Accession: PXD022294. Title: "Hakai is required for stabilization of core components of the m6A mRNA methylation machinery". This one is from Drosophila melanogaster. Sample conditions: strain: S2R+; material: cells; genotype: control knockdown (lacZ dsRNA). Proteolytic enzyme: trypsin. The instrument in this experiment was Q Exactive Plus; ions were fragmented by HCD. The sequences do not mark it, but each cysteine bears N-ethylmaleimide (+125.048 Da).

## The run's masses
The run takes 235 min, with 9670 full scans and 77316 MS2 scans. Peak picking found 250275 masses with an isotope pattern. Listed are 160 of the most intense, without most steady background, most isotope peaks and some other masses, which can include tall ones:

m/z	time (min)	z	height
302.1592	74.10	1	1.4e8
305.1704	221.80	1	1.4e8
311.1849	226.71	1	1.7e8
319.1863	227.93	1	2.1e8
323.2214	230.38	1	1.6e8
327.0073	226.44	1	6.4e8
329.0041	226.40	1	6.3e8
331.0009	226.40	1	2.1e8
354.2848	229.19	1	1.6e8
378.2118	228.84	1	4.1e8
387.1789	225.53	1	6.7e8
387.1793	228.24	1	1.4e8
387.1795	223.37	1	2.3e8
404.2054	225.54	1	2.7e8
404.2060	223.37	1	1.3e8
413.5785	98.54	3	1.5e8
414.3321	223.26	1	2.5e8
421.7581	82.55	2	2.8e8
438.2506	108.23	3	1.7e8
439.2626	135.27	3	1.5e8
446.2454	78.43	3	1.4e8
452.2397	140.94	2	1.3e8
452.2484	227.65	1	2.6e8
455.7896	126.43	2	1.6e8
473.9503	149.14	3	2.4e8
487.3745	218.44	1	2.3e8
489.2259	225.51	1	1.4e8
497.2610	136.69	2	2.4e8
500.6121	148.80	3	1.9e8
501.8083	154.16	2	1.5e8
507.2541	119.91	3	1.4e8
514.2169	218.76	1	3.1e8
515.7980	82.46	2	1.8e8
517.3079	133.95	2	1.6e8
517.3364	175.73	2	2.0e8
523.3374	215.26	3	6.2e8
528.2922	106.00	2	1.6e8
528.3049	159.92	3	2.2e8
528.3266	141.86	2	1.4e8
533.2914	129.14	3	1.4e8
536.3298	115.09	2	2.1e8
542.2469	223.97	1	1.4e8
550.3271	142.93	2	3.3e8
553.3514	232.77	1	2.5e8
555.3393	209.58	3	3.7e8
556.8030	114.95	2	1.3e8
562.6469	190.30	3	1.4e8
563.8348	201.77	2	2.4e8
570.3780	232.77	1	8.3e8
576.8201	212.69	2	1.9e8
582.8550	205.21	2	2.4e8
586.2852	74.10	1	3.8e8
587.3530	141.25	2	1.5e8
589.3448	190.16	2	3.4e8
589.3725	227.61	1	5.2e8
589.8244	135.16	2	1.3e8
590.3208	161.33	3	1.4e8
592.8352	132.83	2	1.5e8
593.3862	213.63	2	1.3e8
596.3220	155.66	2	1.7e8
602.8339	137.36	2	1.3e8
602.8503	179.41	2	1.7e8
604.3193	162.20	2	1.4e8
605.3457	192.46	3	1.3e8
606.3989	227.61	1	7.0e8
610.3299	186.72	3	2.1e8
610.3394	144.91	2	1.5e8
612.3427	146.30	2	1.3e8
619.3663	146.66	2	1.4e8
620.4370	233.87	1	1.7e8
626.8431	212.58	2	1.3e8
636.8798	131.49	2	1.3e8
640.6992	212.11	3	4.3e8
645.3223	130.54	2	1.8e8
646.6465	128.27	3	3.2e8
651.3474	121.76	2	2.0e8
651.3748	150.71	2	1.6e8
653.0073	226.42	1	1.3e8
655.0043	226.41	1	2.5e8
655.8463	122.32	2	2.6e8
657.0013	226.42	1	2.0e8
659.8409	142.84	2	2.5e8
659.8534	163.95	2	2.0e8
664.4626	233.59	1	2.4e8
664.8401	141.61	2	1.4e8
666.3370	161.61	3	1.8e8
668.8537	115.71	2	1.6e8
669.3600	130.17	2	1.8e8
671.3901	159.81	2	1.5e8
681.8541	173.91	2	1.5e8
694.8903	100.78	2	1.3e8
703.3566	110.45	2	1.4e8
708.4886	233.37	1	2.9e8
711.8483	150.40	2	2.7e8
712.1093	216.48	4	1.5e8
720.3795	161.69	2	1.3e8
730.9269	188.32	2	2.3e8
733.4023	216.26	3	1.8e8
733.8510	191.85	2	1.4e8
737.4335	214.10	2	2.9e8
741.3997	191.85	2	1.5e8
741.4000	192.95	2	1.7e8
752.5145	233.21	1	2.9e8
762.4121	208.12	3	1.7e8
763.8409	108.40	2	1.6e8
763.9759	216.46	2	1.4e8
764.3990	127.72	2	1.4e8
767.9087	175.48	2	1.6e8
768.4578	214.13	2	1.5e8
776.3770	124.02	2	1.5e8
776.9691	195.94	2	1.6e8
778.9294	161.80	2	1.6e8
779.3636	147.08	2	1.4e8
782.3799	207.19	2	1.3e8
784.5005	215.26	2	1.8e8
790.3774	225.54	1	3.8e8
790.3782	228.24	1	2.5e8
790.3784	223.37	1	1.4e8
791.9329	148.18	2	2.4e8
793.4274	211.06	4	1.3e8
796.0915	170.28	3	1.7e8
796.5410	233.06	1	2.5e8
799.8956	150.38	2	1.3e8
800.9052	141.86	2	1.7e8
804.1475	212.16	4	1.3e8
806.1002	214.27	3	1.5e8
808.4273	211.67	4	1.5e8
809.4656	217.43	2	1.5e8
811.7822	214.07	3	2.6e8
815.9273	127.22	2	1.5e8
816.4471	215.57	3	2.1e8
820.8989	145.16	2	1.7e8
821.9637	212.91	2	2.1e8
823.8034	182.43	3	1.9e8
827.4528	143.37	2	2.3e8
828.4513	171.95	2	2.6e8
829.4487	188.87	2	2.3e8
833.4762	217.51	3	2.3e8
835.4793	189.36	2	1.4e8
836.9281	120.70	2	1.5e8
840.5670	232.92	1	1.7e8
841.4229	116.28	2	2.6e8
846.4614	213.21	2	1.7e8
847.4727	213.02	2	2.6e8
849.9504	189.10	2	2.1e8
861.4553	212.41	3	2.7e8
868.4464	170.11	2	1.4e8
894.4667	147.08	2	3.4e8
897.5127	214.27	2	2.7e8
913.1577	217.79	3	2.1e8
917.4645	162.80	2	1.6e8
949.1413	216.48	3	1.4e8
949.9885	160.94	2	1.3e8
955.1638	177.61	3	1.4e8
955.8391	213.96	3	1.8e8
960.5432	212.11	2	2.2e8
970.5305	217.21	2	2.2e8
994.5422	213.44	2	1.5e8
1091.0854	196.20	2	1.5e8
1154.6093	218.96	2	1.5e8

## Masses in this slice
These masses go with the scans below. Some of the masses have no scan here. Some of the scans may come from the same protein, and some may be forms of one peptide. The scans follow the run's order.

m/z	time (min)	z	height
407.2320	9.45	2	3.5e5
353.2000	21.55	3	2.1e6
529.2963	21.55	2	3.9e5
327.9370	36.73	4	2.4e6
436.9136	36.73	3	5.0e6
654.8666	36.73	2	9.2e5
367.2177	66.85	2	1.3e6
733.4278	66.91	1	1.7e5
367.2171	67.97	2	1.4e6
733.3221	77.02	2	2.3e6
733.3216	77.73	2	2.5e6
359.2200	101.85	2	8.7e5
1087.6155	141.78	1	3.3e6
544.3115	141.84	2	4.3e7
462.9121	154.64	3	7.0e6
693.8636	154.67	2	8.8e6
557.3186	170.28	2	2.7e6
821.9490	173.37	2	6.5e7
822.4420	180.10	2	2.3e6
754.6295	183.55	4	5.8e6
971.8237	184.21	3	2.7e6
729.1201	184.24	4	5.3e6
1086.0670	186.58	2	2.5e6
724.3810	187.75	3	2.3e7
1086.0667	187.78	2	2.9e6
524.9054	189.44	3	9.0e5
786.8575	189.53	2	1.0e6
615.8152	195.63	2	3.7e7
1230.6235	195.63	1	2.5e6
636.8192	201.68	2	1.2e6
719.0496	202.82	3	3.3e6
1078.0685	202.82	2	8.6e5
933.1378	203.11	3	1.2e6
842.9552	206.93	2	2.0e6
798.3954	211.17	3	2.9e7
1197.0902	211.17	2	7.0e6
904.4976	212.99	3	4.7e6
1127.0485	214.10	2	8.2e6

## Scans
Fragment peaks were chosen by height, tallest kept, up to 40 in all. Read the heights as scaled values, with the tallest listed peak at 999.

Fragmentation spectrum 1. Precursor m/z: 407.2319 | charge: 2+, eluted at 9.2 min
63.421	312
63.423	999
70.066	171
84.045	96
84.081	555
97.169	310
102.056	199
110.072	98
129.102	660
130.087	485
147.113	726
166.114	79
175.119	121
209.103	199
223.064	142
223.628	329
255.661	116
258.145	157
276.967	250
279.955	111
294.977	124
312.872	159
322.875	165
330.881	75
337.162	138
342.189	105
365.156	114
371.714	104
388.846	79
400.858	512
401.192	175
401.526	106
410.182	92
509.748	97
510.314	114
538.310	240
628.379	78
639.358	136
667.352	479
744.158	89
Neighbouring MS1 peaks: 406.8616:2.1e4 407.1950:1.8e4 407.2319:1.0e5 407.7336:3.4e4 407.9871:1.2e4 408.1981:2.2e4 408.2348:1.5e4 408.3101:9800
Best match: ANRPVEK
Estimated probability: 99%
Peak assignments:
70.066,immonium P
84.045,immonium E-18
84.081,immonium K-17
102.056,immonium E
129.102,y1-18
130.087,y1-17
147.113,y1
258.145,y2-18
342.189,b3
371.714,y6^2
510.314,a5
538.310,b5
628.379,y5
639.358,a6
667.352,b6

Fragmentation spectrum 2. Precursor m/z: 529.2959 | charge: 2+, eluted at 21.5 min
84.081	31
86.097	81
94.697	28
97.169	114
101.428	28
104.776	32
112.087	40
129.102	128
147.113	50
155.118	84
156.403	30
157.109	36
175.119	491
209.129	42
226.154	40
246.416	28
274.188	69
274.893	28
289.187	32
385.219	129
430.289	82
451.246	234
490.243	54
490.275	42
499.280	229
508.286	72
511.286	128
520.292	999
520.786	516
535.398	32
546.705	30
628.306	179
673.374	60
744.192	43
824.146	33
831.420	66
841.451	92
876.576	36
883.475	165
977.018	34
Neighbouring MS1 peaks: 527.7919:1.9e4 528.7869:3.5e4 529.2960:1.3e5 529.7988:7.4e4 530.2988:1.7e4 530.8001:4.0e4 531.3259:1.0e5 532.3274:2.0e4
Best match: RLDQDVRR
Estimated probability: 80%
Competing matches: other (prob. 20%)
Peak assignments:
86.097,immonium L/I
112.087,immonium R-17
157.109,y1-18
175.119,y1
385.219,b3
430.289,y3
451.246,y7^2
520.292,prec-18^2
520.786,prec-17^2
628.306,b5
673.374,y5
883.475,b7

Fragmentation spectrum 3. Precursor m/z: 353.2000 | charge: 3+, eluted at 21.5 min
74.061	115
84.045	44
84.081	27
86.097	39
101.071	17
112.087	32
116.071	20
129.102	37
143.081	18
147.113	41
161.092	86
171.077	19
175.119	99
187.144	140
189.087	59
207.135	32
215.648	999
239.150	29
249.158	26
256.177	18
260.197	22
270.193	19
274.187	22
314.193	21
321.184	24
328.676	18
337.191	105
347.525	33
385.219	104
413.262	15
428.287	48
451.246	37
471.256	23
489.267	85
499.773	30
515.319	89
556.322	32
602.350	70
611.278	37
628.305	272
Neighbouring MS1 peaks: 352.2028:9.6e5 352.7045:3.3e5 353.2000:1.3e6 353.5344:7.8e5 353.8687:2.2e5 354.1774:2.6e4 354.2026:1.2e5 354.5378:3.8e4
Best match: RLDQDVRR
Estimated probability: 99%
Peak assignments:
84.045,immonium Q-17
86.097,immonium L/I
101.071,immonium Q
112.087,immonium R-17
175.119,y1
207.135,y3-17^2
215.648,y3^2
256.177,internal VR
270.193,b2
314.193,y2-17
328.676,y5-17^2
337.191,y5^2
347.525,prec-17^3
385.219,b3
413.262,y3-17
451.246,y7^2
611.278,b5-17
628.305,b5

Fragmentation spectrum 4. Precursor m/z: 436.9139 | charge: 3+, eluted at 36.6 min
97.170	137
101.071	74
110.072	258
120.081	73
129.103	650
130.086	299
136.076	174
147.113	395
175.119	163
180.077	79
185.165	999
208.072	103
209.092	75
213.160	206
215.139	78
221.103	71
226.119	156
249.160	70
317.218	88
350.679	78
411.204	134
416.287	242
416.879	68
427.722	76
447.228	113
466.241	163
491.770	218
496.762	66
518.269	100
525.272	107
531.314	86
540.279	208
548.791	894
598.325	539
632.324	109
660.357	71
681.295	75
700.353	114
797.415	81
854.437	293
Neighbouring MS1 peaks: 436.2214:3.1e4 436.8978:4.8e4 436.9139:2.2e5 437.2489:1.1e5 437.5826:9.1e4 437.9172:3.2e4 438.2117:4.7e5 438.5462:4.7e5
Best match: LVNKGHEDVGLK
Estimated probability: 99%
Peak assignments:
110.072,immonium H
129.103,y1-18
130.086,y1-17
147.113,y1
185.165,a2
213.160,b2
317.218,y3
416.287,y4
427.722,y8^2
447.228,b8^2
491.770,y9^2
496.762,b9^2
525.272,b10^2
531.314,y5
540.279,y10-17^2
548.791,y10^2
598.325,y11^2
660.357,y6
797.415,y7
854.437,y8

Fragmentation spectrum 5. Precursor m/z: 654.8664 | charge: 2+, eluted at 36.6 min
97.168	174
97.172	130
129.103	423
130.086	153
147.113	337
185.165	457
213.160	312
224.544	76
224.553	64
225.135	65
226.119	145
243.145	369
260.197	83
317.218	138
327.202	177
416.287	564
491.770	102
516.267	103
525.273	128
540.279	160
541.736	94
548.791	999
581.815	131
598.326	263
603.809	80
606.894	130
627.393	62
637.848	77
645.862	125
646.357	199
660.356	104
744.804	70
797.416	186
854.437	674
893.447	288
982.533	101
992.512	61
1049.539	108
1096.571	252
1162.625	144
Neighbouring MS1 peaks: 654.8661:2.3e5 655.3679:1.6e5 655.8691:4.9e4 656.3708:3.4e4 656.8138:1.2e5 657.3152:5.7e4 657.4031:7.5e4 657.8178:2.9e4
The same neutral mass as scan 4, at another charge and at about the same time. Shared peaks include that scan's y3, y4, y6, y7, y8, y9^2, y10^2 and y11^2.
Best match: LVNKGHEDVGLK
Estimated probability: 99%
Peak assignments:
129.103,y1-18
130.086,y1-17
147.113,y1
185.165,a2
213.160,b2
243.145,internal NK
260.197,y2
317.218,y3
327.202,b3
416.287,y4
491.770,y9^2
516.267,b10-18^2
525.273,b10^2
540.279,y10-17^2
548.791,y10^2
581.815,b11^2
598.326,y11^2
645.862,prec-18^2
646.357,prec-17^2
660.356,y6
797.416,y7
854.437,y8
893.447,b8
982.533,y9
992.512,b9
1049.539,b10
1096.571,y10
1162.625,b11

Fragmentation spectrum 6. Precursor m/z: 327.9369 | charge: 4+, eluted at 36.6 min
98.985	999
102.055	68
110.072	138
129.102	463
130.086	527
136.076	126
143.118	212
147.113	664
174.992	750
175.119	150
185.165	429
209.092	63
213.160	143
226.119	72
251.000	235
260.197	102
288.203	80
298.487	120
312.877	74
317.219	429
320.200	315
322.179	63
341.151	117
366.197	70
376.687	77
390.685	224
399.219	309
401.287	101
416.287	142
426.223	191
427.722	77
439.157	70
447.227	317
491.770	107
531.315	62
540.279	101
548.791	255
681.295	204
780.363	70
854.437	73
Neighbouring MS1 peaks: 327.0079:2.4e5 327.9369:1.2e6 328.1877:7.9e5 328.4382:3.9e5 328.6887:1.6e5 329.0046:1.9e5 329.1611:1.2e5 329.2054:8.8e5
The same neutral mass as scan 5, at another charge and at about the same time. Shared peaks include scan 5's b2, y1, y2, y3, y4, y8, y9^2 and y10^2.
Best match: LVNKGHEDVGLK
Estimated probability: 99%
Peak assignments:
102.055,immonium E
110.072,immonium H
129.102,y1-18
130.086,y1-17
147.113,y1
185.165,a2
213.160,b2
260.197,y2
298.487,b8^3
317.219,y3
366.197,y10^3
399.219,y11^3
416.287,y4
427.722,y8^2
439.157,internal GHED
447.227,b8^2
491.770,y9^2
531.315,y5
540.279,y10-17^2
548.791,y10^2
854.437,y8

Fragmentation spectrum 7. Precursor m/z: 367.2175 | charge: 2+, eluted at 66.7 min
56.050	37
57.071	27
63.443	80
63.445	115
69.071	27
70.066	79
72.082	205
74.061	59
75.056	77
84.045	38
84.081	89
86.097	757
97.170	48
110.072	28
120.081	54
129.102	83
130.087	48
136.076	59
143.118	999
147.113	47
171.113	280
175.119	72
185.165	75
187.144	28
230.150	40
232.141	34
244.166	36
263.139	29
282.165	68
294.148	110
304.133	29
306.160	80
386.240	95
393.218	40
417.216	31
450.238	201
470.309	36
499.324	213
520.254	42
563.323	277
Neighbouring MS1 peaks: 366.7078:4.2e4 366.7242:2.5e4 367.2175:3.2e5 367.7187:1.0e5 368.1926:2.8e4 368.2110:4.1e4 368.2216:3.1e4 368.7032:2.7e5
Best match: GILGVM[Oxidation]K
Estimated probability: 99%
Peak assignments:
72.082,immonium V
84.081,immonium K-17
86.097,immonium L/I
129.102,y1-18
130.087,y1-17
143.118,a2
147.113,y1
171.113,b2
230.150,y2-64
282.165,y5^2
294.148,y2
304.133,internal GVM[Oxidation]
386.240,y4-64
393.218,y3
417.216,internal LGVM[Oxidation]
450.238,y4
499.324,y5-64
563.323,y5

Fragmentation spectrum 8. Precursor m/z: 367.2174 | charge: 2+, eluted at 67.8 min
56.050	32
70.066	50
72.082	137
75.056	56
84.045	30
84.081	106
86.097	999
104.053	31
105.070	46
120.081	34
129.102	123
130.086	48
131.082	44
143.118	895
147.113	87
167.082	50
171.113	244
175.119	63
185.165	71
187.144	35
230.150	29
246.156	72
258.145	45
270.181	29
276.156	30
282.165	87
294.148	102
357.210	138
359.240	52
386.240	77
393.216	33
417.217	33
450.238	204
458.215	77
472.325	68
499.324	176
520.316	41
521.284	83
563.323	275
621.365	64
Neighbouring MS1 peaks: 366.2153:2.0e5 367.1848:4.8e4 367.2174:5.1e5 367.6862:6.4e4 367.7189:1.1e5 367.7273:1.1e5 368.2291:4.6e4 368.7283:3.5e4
Same precursor as scan 7. Shared peaks include that scan's b2, y1, y2, y3, y4, y5 and y5^2.
Best match: GILGVM[Oxidation]K
Estimated probability: 99%
Peak assignments:
72.082,immonium V
84.081,immonium K-17
86.097,immonium L/I
104.053,immonium M
129.102,y1-18
130.086,y1-17
143.118,a2
147.113,y1
171.113,b2
230.150,y2-64
270.181,internal LGV
282.165,y5^2
294.148,y2
386.240,y4-64
393.216,y3
417.217,internal LGVM[Oxidation]
450.238,y4
499.324,y5-64
563.323,y5

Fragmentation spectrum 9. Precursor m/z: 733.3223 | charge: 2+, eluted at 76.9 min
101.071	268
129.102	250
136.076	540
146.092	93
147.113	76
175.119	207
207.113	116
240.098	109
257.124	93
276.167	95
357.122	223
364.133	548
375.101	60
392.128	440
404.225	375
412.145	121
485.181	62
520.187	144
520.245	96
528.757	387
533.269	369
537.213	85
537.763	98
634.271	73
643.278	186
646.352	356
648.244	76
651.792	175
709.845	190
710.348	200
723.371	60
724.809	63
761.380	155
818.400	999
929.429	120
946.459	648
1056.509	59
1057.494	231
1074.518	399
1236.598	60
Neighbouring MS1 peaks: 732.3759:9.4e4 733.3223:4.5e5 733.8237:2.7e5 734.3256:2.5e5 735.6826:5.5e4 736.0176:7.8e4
Best match: YCQQGDIEGATR
Estimated probability: 99%
Peak assignments:
101.071,immonium Q
136.076,immonium Y
175.119,y1
257.124,internal QQ
276.167,y2
357.122,internal CQ
364.133,a2
392.128,b2
404.225,y4
485.181,internal CQQ
520.187,b3
528.757,y10-18^2
533.269,y5
537.763,y10^2
643.278,y11-17^2
646.352,y6
648.244,b4
651.792,y11^2
724.809,prec-17^2
761.380,y7
818.400,y8
929.429,y9-17
946.459,y9
1056.509,y10-18
1057.494,y10-17
1074.518,y10

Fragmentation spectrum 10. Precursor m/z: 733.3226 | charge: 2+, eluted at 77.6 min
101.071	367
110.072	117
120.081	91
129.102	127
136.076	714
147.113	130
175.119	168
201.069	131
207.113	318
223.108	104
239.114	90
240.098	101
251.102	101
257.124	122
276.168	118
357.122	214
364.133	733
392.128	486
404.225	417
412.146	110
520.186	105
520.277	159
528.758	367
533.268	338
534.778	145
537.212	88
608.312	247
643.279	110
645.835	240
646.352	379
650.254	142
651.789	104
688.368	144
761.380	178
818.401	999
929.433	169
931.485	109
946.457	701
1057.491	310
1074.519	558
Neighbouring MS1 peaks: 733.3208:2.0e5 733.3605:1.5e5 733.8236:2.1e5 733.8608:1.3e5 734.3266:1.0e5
Same precursor as scan 9. Shared peaks include scan 9's y4, y5, y6, y7, y8, y9, y10 and y11^2.
Best match: YCQQGDIEGATR
Estimated probability: 99%
Peak assignments:
101.071,immonium Q
136.076,immonium Y
175.119,y1
257.124,internal QQ
276.168,y2
357.122,internal CQ
364.133,a2
392.128,b2
404.225,y4
520.186,b3
528.758,y10-18^2
533.268,y5
643.279,y11-17^2
646.352,y6
651.789,y11^2
761.380,y7
818.401,y8
929.433,y9-17
946.457,y9
1057.491,y10-17
1074.519,y10

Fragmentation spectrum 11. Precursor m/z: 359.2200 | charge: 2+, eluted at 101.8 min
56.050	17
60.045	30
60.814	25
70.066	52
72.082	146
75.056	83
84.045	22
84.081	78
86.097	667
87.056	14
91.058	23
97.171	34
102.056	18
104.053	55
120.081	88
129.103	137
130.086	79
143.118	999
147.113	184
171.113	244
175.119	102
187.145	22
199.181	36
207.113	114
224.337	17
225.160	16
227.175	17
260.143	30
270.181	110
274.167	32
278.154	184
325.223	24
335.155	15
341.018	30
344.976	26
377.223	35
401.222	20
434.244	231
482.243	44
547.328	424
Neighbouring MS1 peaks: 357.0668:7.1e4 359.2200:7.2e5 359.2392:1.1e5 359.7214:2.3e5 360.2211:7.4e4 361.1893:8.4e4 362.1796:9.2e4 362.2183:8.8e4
Compared with scan 8, this peptide measures about 15.99 Da lighter. Recurring here: that scan's b2 and y1. Shifted by that mass, divided by the ion's charge: scan 8's y2 to 278.154, y3 to 377.223, y4 to 434.244, y5 to 547.328, y5^2 to 274.167.
Best match: GILGVMK
Estimated probability: 99%
Peak assignments:
72.082,immonium V
84.081,immonium K-17
86.097,immonium L/I
104.053,immonium M
129.103,y1-18
130.086,y1-17
143.118,a2
147.113,y1
171.113,b2
199.181,internal IL-28
227.175,internal IL
260.143,y2-18
270.181,internal LGV
274.167,y5^2
278.154,y2
377.223,y3
401.222,internal LGVM
434.244,y4
547.328,y5

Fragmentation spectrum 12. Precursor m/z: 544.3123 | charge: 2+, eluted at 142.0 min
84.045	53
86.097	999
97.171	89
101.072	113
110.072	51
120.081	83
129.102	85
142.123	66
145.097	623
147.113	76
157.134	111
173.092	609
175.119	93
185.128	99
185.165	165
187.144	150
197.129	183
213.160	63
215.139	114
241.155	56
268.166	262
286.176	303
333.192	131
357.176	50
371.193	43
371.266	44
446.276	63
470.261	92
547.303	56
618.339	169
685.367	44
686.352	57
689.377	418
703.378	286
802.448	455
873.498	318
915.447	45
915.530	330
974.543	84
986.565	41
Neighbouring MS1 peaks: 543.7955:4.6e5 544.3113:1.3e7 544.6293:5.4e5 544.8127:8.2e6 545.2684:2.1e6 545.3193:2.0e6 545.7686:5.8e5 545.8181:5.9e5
Best match: TALVQEIWK
Estimated probability: 99%
Peak assignments:
84.045,immonium E-18
86.097,immonium L/I
101.072,immonium Q
129.102,y1-18
145.097,a2
147.113,y1
157.134,internal AL-28
173.092,b2
185.128,internal AL
185.165,internal LV-28
213.160,internal LV
268.166,b3-18
286.176,b3
333.192,y2
357.176,internal VQE
371.193,internal QEI
446.276,y3
470.261,internal LVQE
685.367,y5-18
686.352,y5-17
703.378,y5
802.448,y6
915.530,y7
986.565,y8

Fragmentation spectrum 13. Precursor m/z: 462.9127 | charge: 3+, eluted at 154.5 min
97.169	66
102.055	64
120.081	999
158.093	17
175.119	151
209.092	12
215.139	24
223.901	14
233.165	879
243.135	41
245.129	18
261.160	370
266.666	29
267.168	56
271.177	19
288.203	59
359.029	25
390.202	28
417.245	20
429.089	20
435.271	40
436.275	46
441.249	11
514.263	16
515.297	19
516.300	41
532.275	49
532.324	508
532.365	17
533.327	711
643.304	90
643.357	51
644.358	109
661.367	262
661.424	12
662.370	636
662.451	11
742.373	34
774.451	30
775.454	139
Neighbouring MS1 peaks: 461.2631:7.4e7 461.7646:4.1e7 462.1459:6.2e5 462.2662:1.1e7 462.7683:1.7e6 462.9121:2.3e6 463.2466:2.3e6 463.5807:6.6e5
Best match: RDLEEVLDEIR
Estimated probability: 90%
Peak assignments:
102.055,immonium E
158.093,y1-17
175.119,y1
271.177,y2-17
288.203,y2
417.245,y3
514.263,b4
532.275,y4
643.304,b5
742.373,b6

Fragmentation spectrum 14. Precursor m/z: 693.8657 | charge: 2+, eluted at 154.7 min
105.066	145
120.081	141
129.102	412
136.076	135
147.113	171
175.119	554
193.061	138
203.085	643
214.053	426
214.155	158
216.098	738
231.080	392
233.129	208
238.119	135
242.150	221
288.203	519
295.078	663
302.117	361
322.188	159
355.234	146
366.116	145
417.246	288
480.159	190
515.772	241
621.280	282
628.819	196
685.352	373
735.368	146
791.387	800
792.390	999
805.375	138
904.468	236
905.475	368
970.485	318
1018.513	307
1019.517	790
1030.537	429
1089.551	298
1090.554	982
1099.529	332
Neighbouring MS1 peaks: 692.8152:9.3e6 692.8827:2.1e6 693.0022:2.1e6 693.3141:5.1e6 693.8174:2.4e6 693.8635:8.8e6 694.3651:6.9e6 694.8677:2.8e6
Same neutral mass as scan 13, at another charge and at about the same time. Recurring here: scan 13's y1, y2 and y3.
Best match: RDLEEVLDEIR
Estimated probability: 90%
Peak assignments:
175.119,y1
288.203,y2
417.246,y3
685.352,prec-17^2
970.485,b8
1099.529,b9
Likely also present: M[Oxidation]M[Oxidation]ANLGLCAFR (2+, m/z 692.31): b2 295.078, y2 322.188, b3 366.116, b4 480.159, y4 621.280, y6 791.387, y7 904.468, y8 1018.513, y9 1089.551

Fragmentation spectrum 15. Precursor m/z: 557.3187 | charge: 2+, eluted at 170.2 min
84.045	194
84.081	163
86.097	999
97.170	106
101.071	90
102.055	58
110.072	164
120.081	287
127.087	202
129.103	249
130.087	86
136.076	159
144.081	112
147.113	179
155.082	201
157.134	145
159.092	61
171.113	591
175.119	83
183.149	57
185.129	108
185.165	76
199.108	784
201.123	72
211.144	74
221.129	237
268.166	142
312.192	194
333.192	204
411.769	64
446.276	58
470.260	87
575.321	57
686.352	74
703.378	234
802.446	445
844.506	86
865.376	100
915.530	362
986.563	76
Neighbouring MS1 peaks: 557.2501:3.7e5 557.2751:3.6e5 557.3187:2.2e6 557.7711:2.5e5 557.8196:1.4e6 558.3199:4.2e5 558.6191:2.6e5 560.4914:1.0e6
Against scan 12, the neutral mass is about 26.01 Da heavier. The peaks in common include that scan's y1, y2, y3, y5, y6, y7 and y8. Shifted by that mass: that scan's b2 to 199.108, b3 to 312.192.
Best match: [Delta:H(2)C(2)]-TALVQEIWK
Estimated probability: 70%
Competing matches: other (prob. 30%)
Peak assignments:
84.045,immonium E-18
84.081,immonium K-17
86.097,immonium L/I
101.071,immonium Q
102.055,immonium E
129.103,y1-18
130.087,y1-17
147.113,y1
157.134,internal AL-28
159.092,immonium W
171.113,a2
185.129,internal AL
199.108,b2
312.192,b3
333.192,y2
446.276,y3
470.260,internal LVQE
575.321,y4
686.352,y5-17
703.378,y5
802.446,y6
915.530,y7
986.563,y8

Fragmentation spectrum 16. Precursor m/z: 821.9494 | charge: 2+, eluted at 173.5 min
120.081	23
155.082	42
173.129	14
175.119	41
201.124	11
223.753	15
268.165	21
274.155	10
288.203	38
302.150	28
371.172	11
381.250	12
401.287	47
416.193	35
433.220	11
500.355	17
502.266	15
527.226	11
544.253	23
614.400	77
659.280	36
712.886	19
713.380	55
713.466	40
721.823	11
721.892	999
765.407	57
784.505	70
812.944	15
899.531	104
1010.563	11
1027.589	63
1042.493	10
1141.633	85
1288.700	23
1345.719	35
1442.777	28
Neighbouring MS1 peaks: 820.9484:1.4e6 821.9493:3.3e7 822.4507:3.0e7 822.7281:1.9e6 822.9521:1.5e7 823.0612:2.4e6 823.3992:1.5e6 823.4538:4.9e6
Best match: LSPGFNQDAVNVILR
Estimated probability: 99%
Peak assignments:
120.081,immonium F
155.082,internal PG
173.129,a2
175.119,y1
201.124,b2
288.203,y2
302.150,internal PGF
401.287,y3
416.193,internal PGFN
500.355,y4
502.266,b5
544.253,internal PGFNQ
614.400,y5
659.280,internal PGFNQD
712.886,y13-18^2
713.380,y13-17^2
713.466,y6
721.892,y13^2
765.407,y14^2
784.505,y7
812.944,prec-18^2
899.531,y8
1010.563,y9-17
1027.589,y9
1141.633,y10
1288.700,y11
1345.719,y12
1442.777,y13

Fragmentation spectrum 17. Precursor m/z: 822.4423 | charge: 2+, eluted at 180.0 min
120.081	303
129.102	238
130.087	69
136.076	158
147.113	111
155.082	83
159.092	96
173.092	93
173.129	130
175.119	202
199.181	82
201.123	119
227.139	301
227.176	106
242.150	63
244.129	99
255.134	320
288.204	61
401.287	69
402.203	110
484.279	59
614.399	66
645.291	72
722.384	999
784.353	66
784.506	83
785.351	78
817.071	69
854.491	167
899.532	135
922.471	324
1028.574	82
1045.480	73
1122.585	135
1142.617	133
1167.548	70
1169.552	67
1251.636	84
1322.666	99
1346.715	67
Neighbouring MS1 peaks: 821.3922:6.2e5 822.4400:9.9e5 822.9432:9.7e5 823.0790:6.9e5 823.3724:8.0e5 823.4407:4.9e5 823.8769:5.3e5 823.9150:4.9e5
Compared with scan 16, this peptide measures about 0.99 Da heavier. Recurring here: scan 16's b2, y1, y2, y3, y5, y7 and y8. Shifted by that mass, divided by the ion's charge: that scan's y9 to 1028.574, y10 to 1142.617, y12 to 1346.715, y13^2 to 722.384.
Best match: LSPGFNQ[Deamidated]DAVNVILR
Estimated probability: 98%
Peak assignments:
120.081,immonium F
155.082,internal PG
173.129,a2
175.119,y1
199.181,internal IL-28
201.123,b2
227.176,internal IL
288.204,y2
401.287,y3
614.399,y5
722.384,y13^2
784.506,y7
899.532,y8
1028.574,y9
1142.617,y10
1346.715,y12

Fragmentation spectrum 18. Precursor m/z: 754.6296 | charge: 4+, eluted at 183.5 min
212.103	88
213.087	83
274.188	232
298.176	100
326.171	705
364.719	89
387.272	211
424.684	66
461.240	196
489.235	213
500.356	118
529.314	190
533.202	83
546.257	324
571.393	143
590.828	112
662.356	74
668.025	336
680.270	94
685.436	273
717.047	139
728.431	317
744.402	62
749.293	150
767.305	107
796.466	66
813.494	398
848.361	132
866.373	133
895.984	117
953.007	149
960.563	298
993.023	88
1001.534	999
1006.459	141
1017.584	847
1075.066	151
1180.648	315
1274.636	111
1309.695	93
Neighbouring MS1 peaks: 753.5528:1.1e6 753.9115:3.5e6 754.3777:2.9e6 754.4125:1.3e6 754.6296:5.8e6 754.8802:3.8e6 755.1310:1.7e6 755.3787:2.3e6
Best match: M[Oxidation]QQEFSVFPNSETVRDYVIPNLKEK via the M+1 peak
Estimated probability: 90%
Peak assignments:
212.103,b2-64
364.719,y6^2
533.202,b4
668.025,y17^3
680.270,b5
717.047,y18^3
728.431,y6
749.293,b6-18
767.305,b6
848.361,b7-18
866.373,b7
895.984,y15^2
953.007,y16^2
993.023,y17-17^2
1001.534,y17^2
1075.066,y18^2

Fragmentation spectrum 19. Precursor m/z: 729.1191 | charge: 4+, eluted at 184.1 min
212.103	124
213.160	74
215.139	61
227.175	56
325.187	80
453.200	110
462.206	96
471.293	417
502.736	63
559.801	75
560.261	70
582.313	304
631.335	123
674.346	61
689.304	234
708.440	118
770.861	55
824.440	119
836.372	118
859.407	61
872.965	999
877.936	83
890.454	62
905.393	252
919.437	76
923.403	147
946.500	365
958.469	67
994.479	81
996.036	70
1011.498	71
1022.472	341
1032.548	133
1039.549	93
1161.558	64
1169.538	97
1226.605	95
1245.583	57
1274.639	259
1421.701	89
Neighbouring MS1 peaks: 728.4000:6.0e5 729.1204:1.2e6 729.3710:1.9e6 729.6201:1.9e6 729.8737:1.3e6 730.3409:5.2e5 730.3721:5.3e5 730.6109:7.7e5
Best match: RM[Oxidation]QQEFSVFPNSETVRDYVIPNLK
Estimated probability: 90%
Peak assignments:
212.103,internal PN
213.160,internal VI
325.187,internal IPN
453.200,b7-18^2
462.206,b7^2
471.293,y4
502.736,b8-18^2
560.261,b4
582.313,y15^3
631.335,y16^3
689.304,b5
824.440,y14^2
836.372,b6
859.407,b7-64
872.965,y15^2
905.393,b7-18
923.403,b7
946.500,y16^2
958.469,b8-64
994.479,a8
996.036,y17^2
1022.472,b8
1039.549,y18^2
1169.538,b9

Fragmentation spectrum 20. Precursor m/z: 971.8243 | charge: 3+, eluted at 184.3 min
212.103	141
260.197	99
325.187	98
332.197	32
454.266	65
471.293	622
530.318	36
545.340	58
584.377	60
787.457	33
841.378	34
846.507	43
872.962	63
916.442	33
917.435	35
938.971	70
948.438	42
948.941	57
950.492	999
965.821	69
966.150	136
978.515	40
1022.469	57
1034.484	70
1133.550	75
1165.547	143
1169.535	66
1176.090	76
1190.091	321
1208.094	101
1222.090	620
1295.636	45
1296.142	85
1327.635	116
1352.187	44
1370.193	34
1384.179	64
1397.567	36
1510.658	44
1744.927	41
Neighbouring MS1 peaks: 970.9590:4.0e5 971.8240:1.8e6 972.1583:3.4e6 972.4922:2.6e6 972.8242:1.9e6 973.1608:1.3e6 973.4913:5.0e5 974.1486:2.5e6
Same neutral mass as scan 19, at another charge and at about the same time. Recurring here: that scan's b8, b9, y4 and y15^2.
Best match: RM[Oxidation]QQEFSVFPNSETVRDYVIPNLK
Estimated probability: 90%
Peak assignments:
212.103,internal PN
260.197,y2
325.187,internal IPN
454.266,y4-17
471.293,y4
584.377,y5
846.507,y7
872.962,y15^2
950.492,prec-64^3
965.821,prec-18^3
966.150,prec-17^3
1022.469,b8
1034.484,b17^2
1165.547,b19^2
1169.535,b9
1222.090,b20^2
1327.635,b22^2
1384.179,b23^2
1744.927,y15

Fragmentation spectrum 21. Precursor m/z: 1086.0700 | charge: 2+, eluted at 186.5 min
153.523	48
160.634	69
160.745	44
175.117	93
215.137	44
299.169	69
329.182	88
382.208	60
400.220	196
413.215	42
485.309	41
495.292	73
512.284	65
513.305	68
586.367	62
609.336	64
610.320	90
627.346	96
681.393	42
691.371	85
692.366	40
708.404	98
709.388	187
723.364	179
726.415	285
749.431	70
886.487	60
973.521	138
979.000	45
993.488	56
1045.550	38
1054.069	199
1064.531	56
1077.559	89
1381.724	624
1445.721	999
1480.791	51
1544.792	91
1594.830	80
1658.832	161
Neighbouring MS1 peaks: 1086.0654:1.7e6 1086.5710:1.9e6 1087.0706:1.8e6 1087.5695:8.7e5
Best match: TLNALNVPM[Oxidation]DISHYNALLR
Estimated probability: 99%
Peak assignments:
175.117,y1
215.137,b2
329.182,b3
382.208,b4-18
400.220,b4
413.215,internal NALN
485.309,a5
495.292,b5-18
513.305,b5
586.367,y5
609.336,b6-18
610.320,b6-17
627.346,b6
708.404,b7-18
709.388,b7-17
723.364,y12^2
726.415,b7
749.431,y6
886.487,y7
973.521,y8
979.000,y17^2
1054.069,prec-64^2
1077.559,prec-17^2
1381.724,y12-64
1445.721,y12
1480.791,y13-64
1544.792,y13
1594.830,y14-64
1658.832,y14

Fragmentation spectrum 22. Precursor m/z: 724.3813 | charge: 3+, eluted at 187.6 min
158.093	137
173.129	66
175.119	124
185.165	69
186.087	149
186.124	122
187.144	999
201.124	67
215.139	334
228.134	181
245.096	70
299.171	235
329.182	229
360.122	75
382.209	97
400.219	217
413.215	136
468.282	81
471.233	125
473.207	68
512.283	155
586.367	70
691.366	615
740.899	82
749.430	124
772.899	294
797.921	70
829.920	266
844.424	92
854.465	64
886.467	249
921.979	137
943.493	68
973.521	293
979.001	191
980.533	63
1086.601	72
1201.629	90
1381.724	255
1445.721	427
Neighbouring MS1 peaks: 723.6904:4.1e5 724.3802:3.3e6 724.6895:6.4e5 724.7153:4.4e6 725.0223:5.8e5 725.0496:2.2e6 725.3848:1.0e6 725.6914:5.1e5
Same neutral mass as scan 21, at another charge. Shared peaks include scan 21's b3, b4, y1, y5, y6, y8, y12 and y17^2.
Best match: TLNALNVPM[Oxidation]DISHYNALLR
Estimated probability: 99%
Peak assignments:
158.093,y1-17
173.129,internal IS-28
175.119,y1
186.087,internal NA
187.144,a2
201.124,internal IS
215.139,b2
228.134,internal LN
245.096,internal PM[Oxidation]
299.171,internal LNA
329.182,b3
360.122,internal PM[Oxidation]D
382.209,b4-18
400.219,b4
413.215,internal NALN
473.207,internal PM[Oxidation]DI
586.367,y5
740.899,y13-64^2
749.430,y6
772.899,y13^2
797.921,y14-64^2
829.920,y14^2
854.465,y15-64^2
886.467,y15^2
921.979,y16^2
973.521,y8
979.001,y17^2
1086.601,y9
1201.629,y10
1381.724,y12-64
1445.721,y12

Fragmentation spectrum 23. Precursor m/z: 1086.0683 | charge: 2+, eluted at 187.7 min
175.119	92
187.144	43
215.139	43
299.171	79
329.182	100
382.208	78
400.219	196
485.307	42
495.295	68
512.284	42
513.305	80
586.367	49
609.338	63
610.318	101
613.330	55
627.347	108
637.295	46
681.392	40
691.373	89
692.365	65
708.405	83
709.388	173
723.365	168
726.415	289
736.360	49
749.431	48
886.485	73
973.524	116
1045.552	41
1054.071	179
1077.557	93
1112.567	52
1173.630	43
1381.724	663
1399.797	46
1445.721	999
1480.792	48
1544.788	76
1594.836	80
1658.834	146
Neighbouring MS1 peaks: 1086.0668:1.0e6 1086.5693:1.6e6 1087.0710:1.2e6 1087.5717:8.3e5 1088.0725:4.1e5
Same neutral mass as scan 22, at another charge and at about the same time. Recurring here: scan 22's b2, b3, b4, y1, y5, y6, y8 and y12.
Best match: TLNALNVPM[Oxidation]DISHYNALLR
Estimated probability: 99%
Peak assignments:
175.119,y1
187.144,a2
215.139,b2
299.171,internal LNA
329.182,b3
382.208,b4-18
400.219,b4
485.307,a5
495.295,b5-18
513.305,b5
586.367,y5
609.338,b6-18
610.318,b6-17
627.347,b6
708.405,b7-18
709.388,b7-17
723.365,y12^2
726.415,b7
749.431,y6
886.485,y7
973.524,y8
1054.071,prec-64^2
1077.557,prec-17^2
1381.724,y12-64
1445.721,y12
1480.792,y13-64
1544.788,y13
1594.836,y14-64
1658.834,y14

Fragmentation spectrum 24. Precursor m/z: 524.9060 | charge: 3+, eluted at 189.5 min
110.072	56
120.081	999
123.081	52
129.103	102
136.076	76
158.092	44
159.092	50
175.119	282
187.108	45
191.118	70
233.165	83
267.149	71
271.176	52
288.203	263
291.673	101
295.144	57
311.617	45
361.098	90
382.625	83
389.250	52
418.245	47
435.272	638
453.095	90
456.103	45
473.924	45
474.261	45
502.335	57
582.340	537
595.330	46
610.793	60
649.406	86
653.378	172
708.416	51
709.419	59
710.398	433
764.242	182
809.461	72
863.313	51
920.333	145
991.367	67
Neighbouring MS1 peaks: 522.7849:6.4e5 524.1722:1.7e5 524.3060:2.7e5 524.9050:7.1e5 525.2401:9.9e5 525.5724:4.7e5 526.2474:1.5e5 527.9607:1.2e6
Best match: VNGEPVDVGAFFIR and an iron(III) ion in place of three protons (+52.911 Da), position not fixed by the fragments
Estimated probability: 90%
Peak assignments:
120.081,immonium F
158.092,y1-17
175.119,y1
267.149,internal FF-28
271.176,y2-17
288.203,y2
291.673,y4^2
295.144,internal FF
418.245,y3-17
435.272,y3
453.095,b4
582.340,y4
653.378,y5
710.398,y6
764.242,b7
809.461,y7
863.313,b8
920.333,b9
991.367,b10

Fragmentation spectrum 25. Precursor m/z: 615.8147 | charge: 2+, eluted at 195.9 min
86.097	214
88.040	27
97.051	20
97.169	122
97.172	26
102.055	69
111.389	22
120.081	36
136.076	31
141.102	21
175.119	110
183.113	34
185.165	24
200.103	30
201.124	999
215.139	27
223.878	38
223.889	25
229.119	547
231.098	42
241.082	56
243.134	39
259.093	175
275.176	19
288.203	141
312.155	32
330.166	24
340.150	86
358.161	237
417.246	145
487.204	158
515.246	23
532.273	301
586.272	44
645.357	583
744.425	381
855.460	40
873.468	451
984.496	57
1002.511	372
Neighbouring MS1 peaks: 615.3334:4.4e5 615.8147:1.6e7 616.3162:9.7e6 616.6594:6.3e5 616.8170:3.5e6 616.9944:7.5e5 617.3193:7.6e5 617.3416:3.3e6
Compared with scan 13, the neutral mass is about 156.10 Da lighter. Recurring here: that scan's y1, y2, y3 and y4. Shifted by that mass: that scan's b4 to 358.161 (b3 here), b5 to 487.204 (b4 here), b6 to 586.272 (b5 here).
Best match: DLEEVLDEIR
Estimated probability: 99%
Peak assignments:
86.097,immonium L/I
88.040,a1
102.055,immonium E
175.119,y1
201.124,a2
215.139,internal LE-28
229.119,b2
231.098,internal EE-28
241.082,internal EE-18
243.134,internal LE
259.093,internal EE
288.203,y2
330.166,a3
340.150,b3-18
358.161,b3
417.246,y3
487.204,b4
515.246,y4-17
532.273,y4
586.272,b5
645.357,y5
744.425,y6
855.460,y7-18
873.468,y7
984.496,y8-18
1002.511,y8

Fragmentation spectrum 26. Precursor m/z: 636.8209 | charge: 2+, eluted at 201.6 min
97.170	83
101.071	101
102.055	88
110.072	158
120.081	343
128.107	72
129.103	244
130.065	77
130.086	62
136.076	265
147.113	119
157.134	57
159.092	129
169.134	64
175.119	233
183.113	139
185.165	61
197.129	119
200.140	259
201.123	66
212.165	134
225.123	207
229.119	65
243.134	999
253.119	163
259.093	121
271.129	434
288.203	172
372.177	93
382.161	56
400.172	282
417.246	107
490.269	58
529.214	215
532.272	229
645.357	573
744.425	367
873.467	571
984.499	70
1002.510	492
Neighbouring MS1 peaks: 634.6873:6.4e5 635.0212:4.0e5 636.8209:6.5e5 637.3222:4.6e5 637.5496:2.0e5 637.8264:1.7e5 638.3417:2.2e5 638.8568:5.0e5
Compared with scan 25, the neutral mass is about 42.01 Da heavier. Shared peaks include that scan's y1, y2, y3, y4, y5, y6, y7 and y8. Moved by the same mass: scan 25's b2 to 271.129, b3 to 400.172, b4 to 529.214.
Best match: [Acetyl]-DLEEVLDEIR
Estimated probability: 65%
Competing matches: other (prob. 35%)
Peak assignments:
102.055,immonium E
175.119,y1
201.123,internal EV-28
229.119,internal EV
243.134,a2
253.119,b2-18
259.093,internal EE
271.129,b2
288.203,y2
372.177,a3
382.161,b3-18
400.172,b3
417.246,y3
529.214,b4
532.272,y4
645.357,y5
744.425,y6
873.467,y7
984.499,y8-18
1002.510,y8

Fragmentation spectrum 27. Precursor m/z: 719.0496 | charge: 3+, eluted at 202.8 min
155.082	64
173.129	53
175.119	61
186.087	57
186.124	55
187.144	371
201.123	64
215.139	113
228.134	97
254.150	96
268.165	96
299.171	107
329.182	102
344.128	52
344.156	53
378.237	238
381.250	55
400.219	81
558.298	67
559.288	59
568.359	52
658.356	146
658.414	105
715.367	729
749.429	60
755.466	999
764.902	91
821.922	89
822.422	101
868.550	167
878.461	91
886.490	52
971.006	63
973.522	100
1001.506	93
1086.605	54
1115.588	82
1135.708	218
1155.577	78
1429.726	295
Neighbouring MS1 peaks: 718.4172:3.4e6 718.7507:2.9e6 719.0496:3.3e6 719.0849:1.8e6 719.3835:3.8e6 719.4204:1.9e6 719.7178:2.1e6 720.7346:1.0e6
Relative to scan 23, the neutral mass is about 16.00 Da lighter. Shared peaks include scan 23's b2, b3, b4, y1, y6, y7 and y8. Shifted by that mass, divided by the ion's charge: scan 23's y12 to 1429.726, y12^2 to 715.367.
Best match: TLNALNVPMDISHYNALLR
Estimated probability: 99%
Peak assignments:
173.129,internal IS-28
175.119,y1
186.087,internal NA
187.144,a2
201.123,internal IS
215.139,b2
228.134,internal LN
299.171,internal LNA
329.182,b3
344.128,internal PMD
400.219,b4
715.367,y12^2
749.429,y6
764.902,y13^2
821.922,y14^2
822.422,y14^2 iso1
878.461,y15^2
886.490,y7
971.006,y17^2
973.522,y8
1086.605,y9
1429.726,y12

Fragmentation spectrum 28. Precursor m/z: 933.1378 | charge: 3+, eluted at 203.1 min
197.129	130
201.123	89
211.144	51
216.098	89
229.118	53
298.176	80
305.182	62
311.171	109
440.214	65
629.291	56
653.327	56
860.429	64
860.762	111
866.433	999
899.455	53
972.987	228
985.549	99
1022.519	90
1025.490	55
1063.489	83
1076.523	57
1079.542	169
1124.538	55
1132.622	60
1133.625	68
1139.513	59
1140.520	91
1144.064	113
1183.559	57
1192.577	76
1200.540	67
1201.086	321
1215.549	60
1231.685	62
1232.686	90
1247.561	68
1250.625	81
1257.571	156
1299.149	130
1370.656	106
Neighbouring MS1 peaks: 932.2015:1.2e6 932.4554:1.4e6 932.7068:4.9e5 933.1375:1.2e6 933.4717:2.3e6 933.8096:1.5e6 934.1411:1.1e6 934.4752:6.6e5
Best match: SLPVNENVFNSLILGHSQAN[Deamidated]DLESAK
Estimated probability: 45%
Competing matches: SLPVNENVFNSLILGHSQ[Deamidated]ANDLESAK (prob. 45%)
Peak assignments, taking the likeliest candidate:
197.129,internal PV
201.123,b2
211.144,internal LP
216.098,internal SQ
229.118,internal DL
298.176,b3
305.182,y3
311.171,internal PVN
440.214,internal PVNE
629.291,y12^2
653.327,internal PVNENV
866.433,y24^3
899.455,y17^2
972.987,y18^2
1022.519,y19^2
1063.489,y10
1079.542,y20^2
1144.064,y21^2
1192.577,y22-17^2
1200.540,y11
1201.086,y22^2
1250.625,y23^2
1257.571,y12
1299.149,y24^2
1370.656,y13

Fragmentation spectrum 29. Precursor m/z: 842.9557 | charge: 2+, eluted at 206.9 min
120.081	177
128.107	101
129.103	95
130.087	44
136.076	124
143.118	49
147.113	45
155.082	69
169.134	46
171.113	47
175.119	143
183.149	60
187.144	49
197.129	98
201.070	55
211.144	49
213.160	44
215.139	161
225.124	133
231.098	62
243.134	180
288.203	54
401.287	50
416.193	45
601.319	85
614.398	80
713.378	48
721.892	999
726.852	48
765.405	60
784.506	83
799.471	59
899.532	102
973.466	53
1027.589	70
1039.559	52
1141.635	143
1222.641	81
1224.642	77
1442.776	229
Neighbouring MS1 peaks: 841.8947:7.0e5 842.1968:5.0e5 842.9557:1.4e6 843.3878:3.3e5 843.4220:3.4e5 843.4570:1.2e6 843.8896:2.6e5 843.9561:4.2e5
Compared with scan 16, the neutral mass is about 42.01 Da heavier. The peaks in common include scan 16's y5, y7, y8, y9, y10, y13, y13^2 and y14^2. Shifted by that mass: that scan's b2 to 243.134.
Best match: [Acetyl]-LSPGFNQDAVNVILR
Estimated probability: 85%
Competing matches: other (prob. 15%)
Peak assignments:
120.081,immonium F
128.107,a1
143.118,internal AV-28
155.082,internal PG
171.113,internal AV
175.119,y1
213.160,internal VI
215.139,a2
225.124,b2-18
243.134,b2
288.203,y2
401.287,y3
416.193,internal PGFN
614.398,y5
713.378,y13-17^2
721.892,y13^2
765.405,y14^2
784.506,y7
899.532,y8
1027.589,y9
1141.635,y10
1442.776,y13

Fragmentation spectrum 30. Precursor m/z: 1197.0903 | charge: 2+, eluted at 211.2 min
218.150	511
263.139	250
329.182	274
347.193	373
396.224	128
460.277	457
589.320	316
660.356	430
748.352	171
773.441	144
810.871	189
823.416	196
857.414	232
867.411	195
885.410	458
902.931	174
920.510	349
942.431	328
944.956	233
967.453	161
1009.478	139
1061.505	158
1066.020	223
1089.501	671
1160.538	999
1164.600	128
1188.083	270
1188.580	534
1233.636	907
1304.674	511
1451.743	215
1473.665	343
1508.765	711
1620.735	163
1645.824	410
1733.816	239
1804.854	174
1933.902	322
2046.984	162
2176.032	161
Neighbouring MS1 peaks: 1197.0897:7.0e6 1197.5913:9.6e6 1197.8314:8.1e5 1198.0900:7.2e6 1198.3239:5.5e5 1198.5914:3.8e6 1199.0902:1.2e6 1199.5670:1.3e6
Best match: VYLENEHGFAPTDFLAEIEAK
Estimated probability: 99%
Peak assignments:
218.150,y2
263.139,b2
329.182,y3-18
347.193,y3
460.277,y4
589.320,y5
660.356,y6
748.352,b6
773.441,y7
810.871,b14^2
823.416,y15^2
857.414,a7
867.411,b15^2
885.410,b7
902.931,b16^2
920.510,y8
942.431,b8
944.956,y17^2
967.453,b17^2
1009.478,y18^2
1061.505,a9
1066.020,y19^2
1089.501,b9
1160.538,b10
1188.083,prec-18^2
1188.580,prec-17^2
1233.636,y11
1304.674,y12
1451.743,y13
1473.665,b13
1508.765,y14
1620.735,b14
1645.824,y15
1733.816,b15
1804.854,b16
1933.902,b17
2046.984,b18
2176.032,b19

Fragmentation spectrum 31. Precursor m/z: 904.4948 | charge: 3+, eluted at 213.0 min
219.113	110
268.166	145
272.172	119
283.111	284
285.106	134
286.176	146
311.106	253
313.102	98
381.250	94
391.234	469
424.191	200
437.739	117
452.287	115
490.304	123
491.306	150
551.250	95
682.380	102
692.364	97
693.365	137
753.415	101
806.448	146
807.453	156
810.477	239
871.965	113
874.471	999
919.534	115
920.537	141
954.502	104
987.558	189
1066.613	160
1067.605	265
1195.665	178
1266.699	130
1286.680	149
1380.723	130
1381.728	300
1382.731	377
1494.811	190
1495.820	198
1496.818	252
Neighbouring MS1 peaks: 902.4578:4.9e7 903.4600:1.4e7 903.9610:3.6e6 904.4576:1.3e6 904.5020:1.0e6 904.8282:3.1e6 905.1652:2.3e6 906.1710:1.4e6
Best match: ALTIATEAGLTNGVINNALPLLQEM[Oxidation]K
Estimated probability: 60%
Competing matches: other (prob. 40%)
Peak assignments:
268.166,b3-18
286.176,b3
381.250,b4-18
437.739,y7^2
452.287,b5-18
551.250,y4
682.380,b7-18
753.415,b8-18
810.477,y7-64
874.471,y7
987.558,y8
1286.680,y11
1382.731,y12-17

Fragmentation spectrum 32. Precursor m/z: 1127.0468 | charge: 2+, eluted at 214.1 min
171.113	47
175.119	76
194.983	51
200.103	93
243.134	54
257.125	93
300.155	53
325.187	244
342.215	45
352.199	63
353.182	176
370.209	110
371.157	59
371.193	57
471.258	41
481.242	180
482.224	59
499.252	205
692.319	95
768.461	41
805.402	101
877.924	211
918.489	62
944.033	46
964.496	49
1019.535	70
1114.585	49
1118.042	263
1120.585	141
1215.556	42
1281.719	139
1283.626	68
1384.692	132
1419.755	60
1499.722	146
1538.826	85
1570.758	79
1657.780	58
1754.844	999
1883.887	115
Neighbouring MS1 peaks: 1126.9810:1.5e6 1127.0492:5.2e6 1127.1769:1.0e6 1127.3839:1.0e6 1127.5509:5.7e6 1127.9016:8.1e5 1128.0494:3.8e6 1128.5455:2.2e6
Best match: QAGLEPSADTYTTLLCAFAR
Estimated probability: 99%
Peak assignments:
171.113,internal GL
175.119,y1
200.103,b2
243.134,internal LE
257.125,b3
300.155,internal GLE
342.215,a4
352.199,b4-18
353.182,b4-17
370.209,b4
371.157,internal PSAD
371.193,internal AGLE
471.258,a5
481.242,b5-18
482.224,b5-17
499.252,b5
692.319,y5
805.402,y6
877.924,y15^2
918.489,y7
1019.535,y8
1118.042,prec-18^2
1120.585,y9
1384.692,y11
1499.722,y12
1570.758,y13
1657.780,y14
1754.844,y15
1883.887,y16

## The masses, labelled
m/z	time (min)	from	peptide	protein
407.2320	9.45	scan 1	ANRPVEK	bsf
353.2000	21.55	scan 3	RLDQDVRR	bsf
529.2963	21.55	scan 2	RLDQDVRR (uncertain)	bsf, if the peptide is right
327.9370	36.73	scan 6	LVNKGHEDVGLK	bsf
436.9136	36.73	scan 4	LVNKGHEDVGLK	bsf
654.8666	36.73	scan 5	LVNKGHEDVGLK	bsf
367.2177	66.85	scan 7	GILGVM[Oxidation]K	a variant or close relative of bsf
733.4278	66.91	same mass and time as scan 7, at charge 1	GILGVM[Oxidation]K	a variant or close relative of bsf
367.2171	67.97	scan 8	GILGVM[Oxidation]K	a variant or close relative of bsf
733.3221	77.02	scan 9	YCQQGDIEGATR	bsf
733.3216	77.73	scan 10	YCQQGDIEGATR	bsf
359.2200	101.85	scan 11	GILGVMK	a variant or close relative of bsf
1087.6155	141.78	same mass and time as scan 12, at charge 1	TALVQEIWK	bsf
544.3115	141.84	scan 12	TALVQEIWK	bsf
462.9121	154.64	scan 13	RDLEEVLDEIR	bsf
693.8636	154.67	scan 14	RDLEEVLDEIR	bsf
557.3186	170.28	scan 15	[Delta:H(2)C(2)]-TALVQEIWK (uncertain)	bsf, if the peptide is right
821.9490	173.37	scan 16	LSPGFNQDAVNVILR	bsf
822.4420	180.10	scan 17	LSPGFNQ[Deamidated]DAVNVILR	bsf
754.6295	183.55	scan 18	M[Oxidation]QQEFSVFPNSETVRDYVIPNLKEK via the M+1 peak	bsf
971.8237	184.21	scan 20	RM[Oxidation]QQEFSVFPNSETVRDYVIPNLK	bsf
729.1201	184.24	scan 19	RM[Oxidation]QQEFSVFPNSETVRDYVIPNLK	bsf
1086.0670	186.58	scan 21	TLNALNVPM[Oxidation]DISHYNALLR	bsf
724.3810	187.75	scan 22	TLNALNVPM[Oxidation]DISHYNALLR	bsf
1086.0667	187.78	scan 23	TLNALNVPM[Oxidation]DISHYNALLR	bsf
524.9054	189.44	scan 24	VNGEPVDVGAFFIR + an iron(III) ion in place of three protons (+52.911 Da) (site open)	bsf
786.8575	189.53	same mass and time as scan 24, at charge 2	VNGEPVDVGAFFIR + an iron(III) ion in place of three protons (+52.911 Da) (site open)	bsf
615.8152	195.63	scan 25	DLEEVLDEIR	bsf
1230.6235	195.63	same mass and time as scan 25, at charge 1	DLEEVLDEIR	bsf
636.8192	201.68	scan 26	[Acetyl]-DLEEVLDEIR (uncertain)	bsf, if the peptide is right
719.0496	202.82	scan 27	TLNALNVPMDISHYNALLR	bsf
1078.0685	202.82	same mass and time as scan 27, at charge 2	TLNALNVPMDISHYNALLR	bsf
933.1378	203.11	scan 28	SLPVNENVFNSLILGHSQAN[Deamidated]DLESAK (site uncertain)	bsf
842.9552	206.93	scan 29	[Acetyl]-LSPGFNQDAVNVILR	bsf
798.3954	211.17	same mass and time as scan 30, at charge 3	VYLENEHGFAPTDFLAEIEAK	bsf
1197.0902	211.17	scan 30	VYLENEHGFAPTDFLAEIEAK	bsf
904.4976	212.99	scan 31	ALTIATEAGLTNGVINNALPLLQEM[Oxidation]K (uncertain)	bsf, if the peptide is right
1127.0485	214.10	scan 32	QAGLEPSADTYTTLLCAFAR	bsf

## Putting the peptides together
- Scans 1, 3, 4, 5, 6, 7, 8, 9, 10, 11, 12, 13, 14, 16, 17, 18, 19, 20, 21, 22, 23, 24, 25, 27, 28, 29, 30 and 32: 16 peptides of Leucine-rich PPR motif-containing protein, mitochondrial (bsf, Q9VJ86) or of its close relatives. Scans 2, 15, 26 and 31 may belong here too.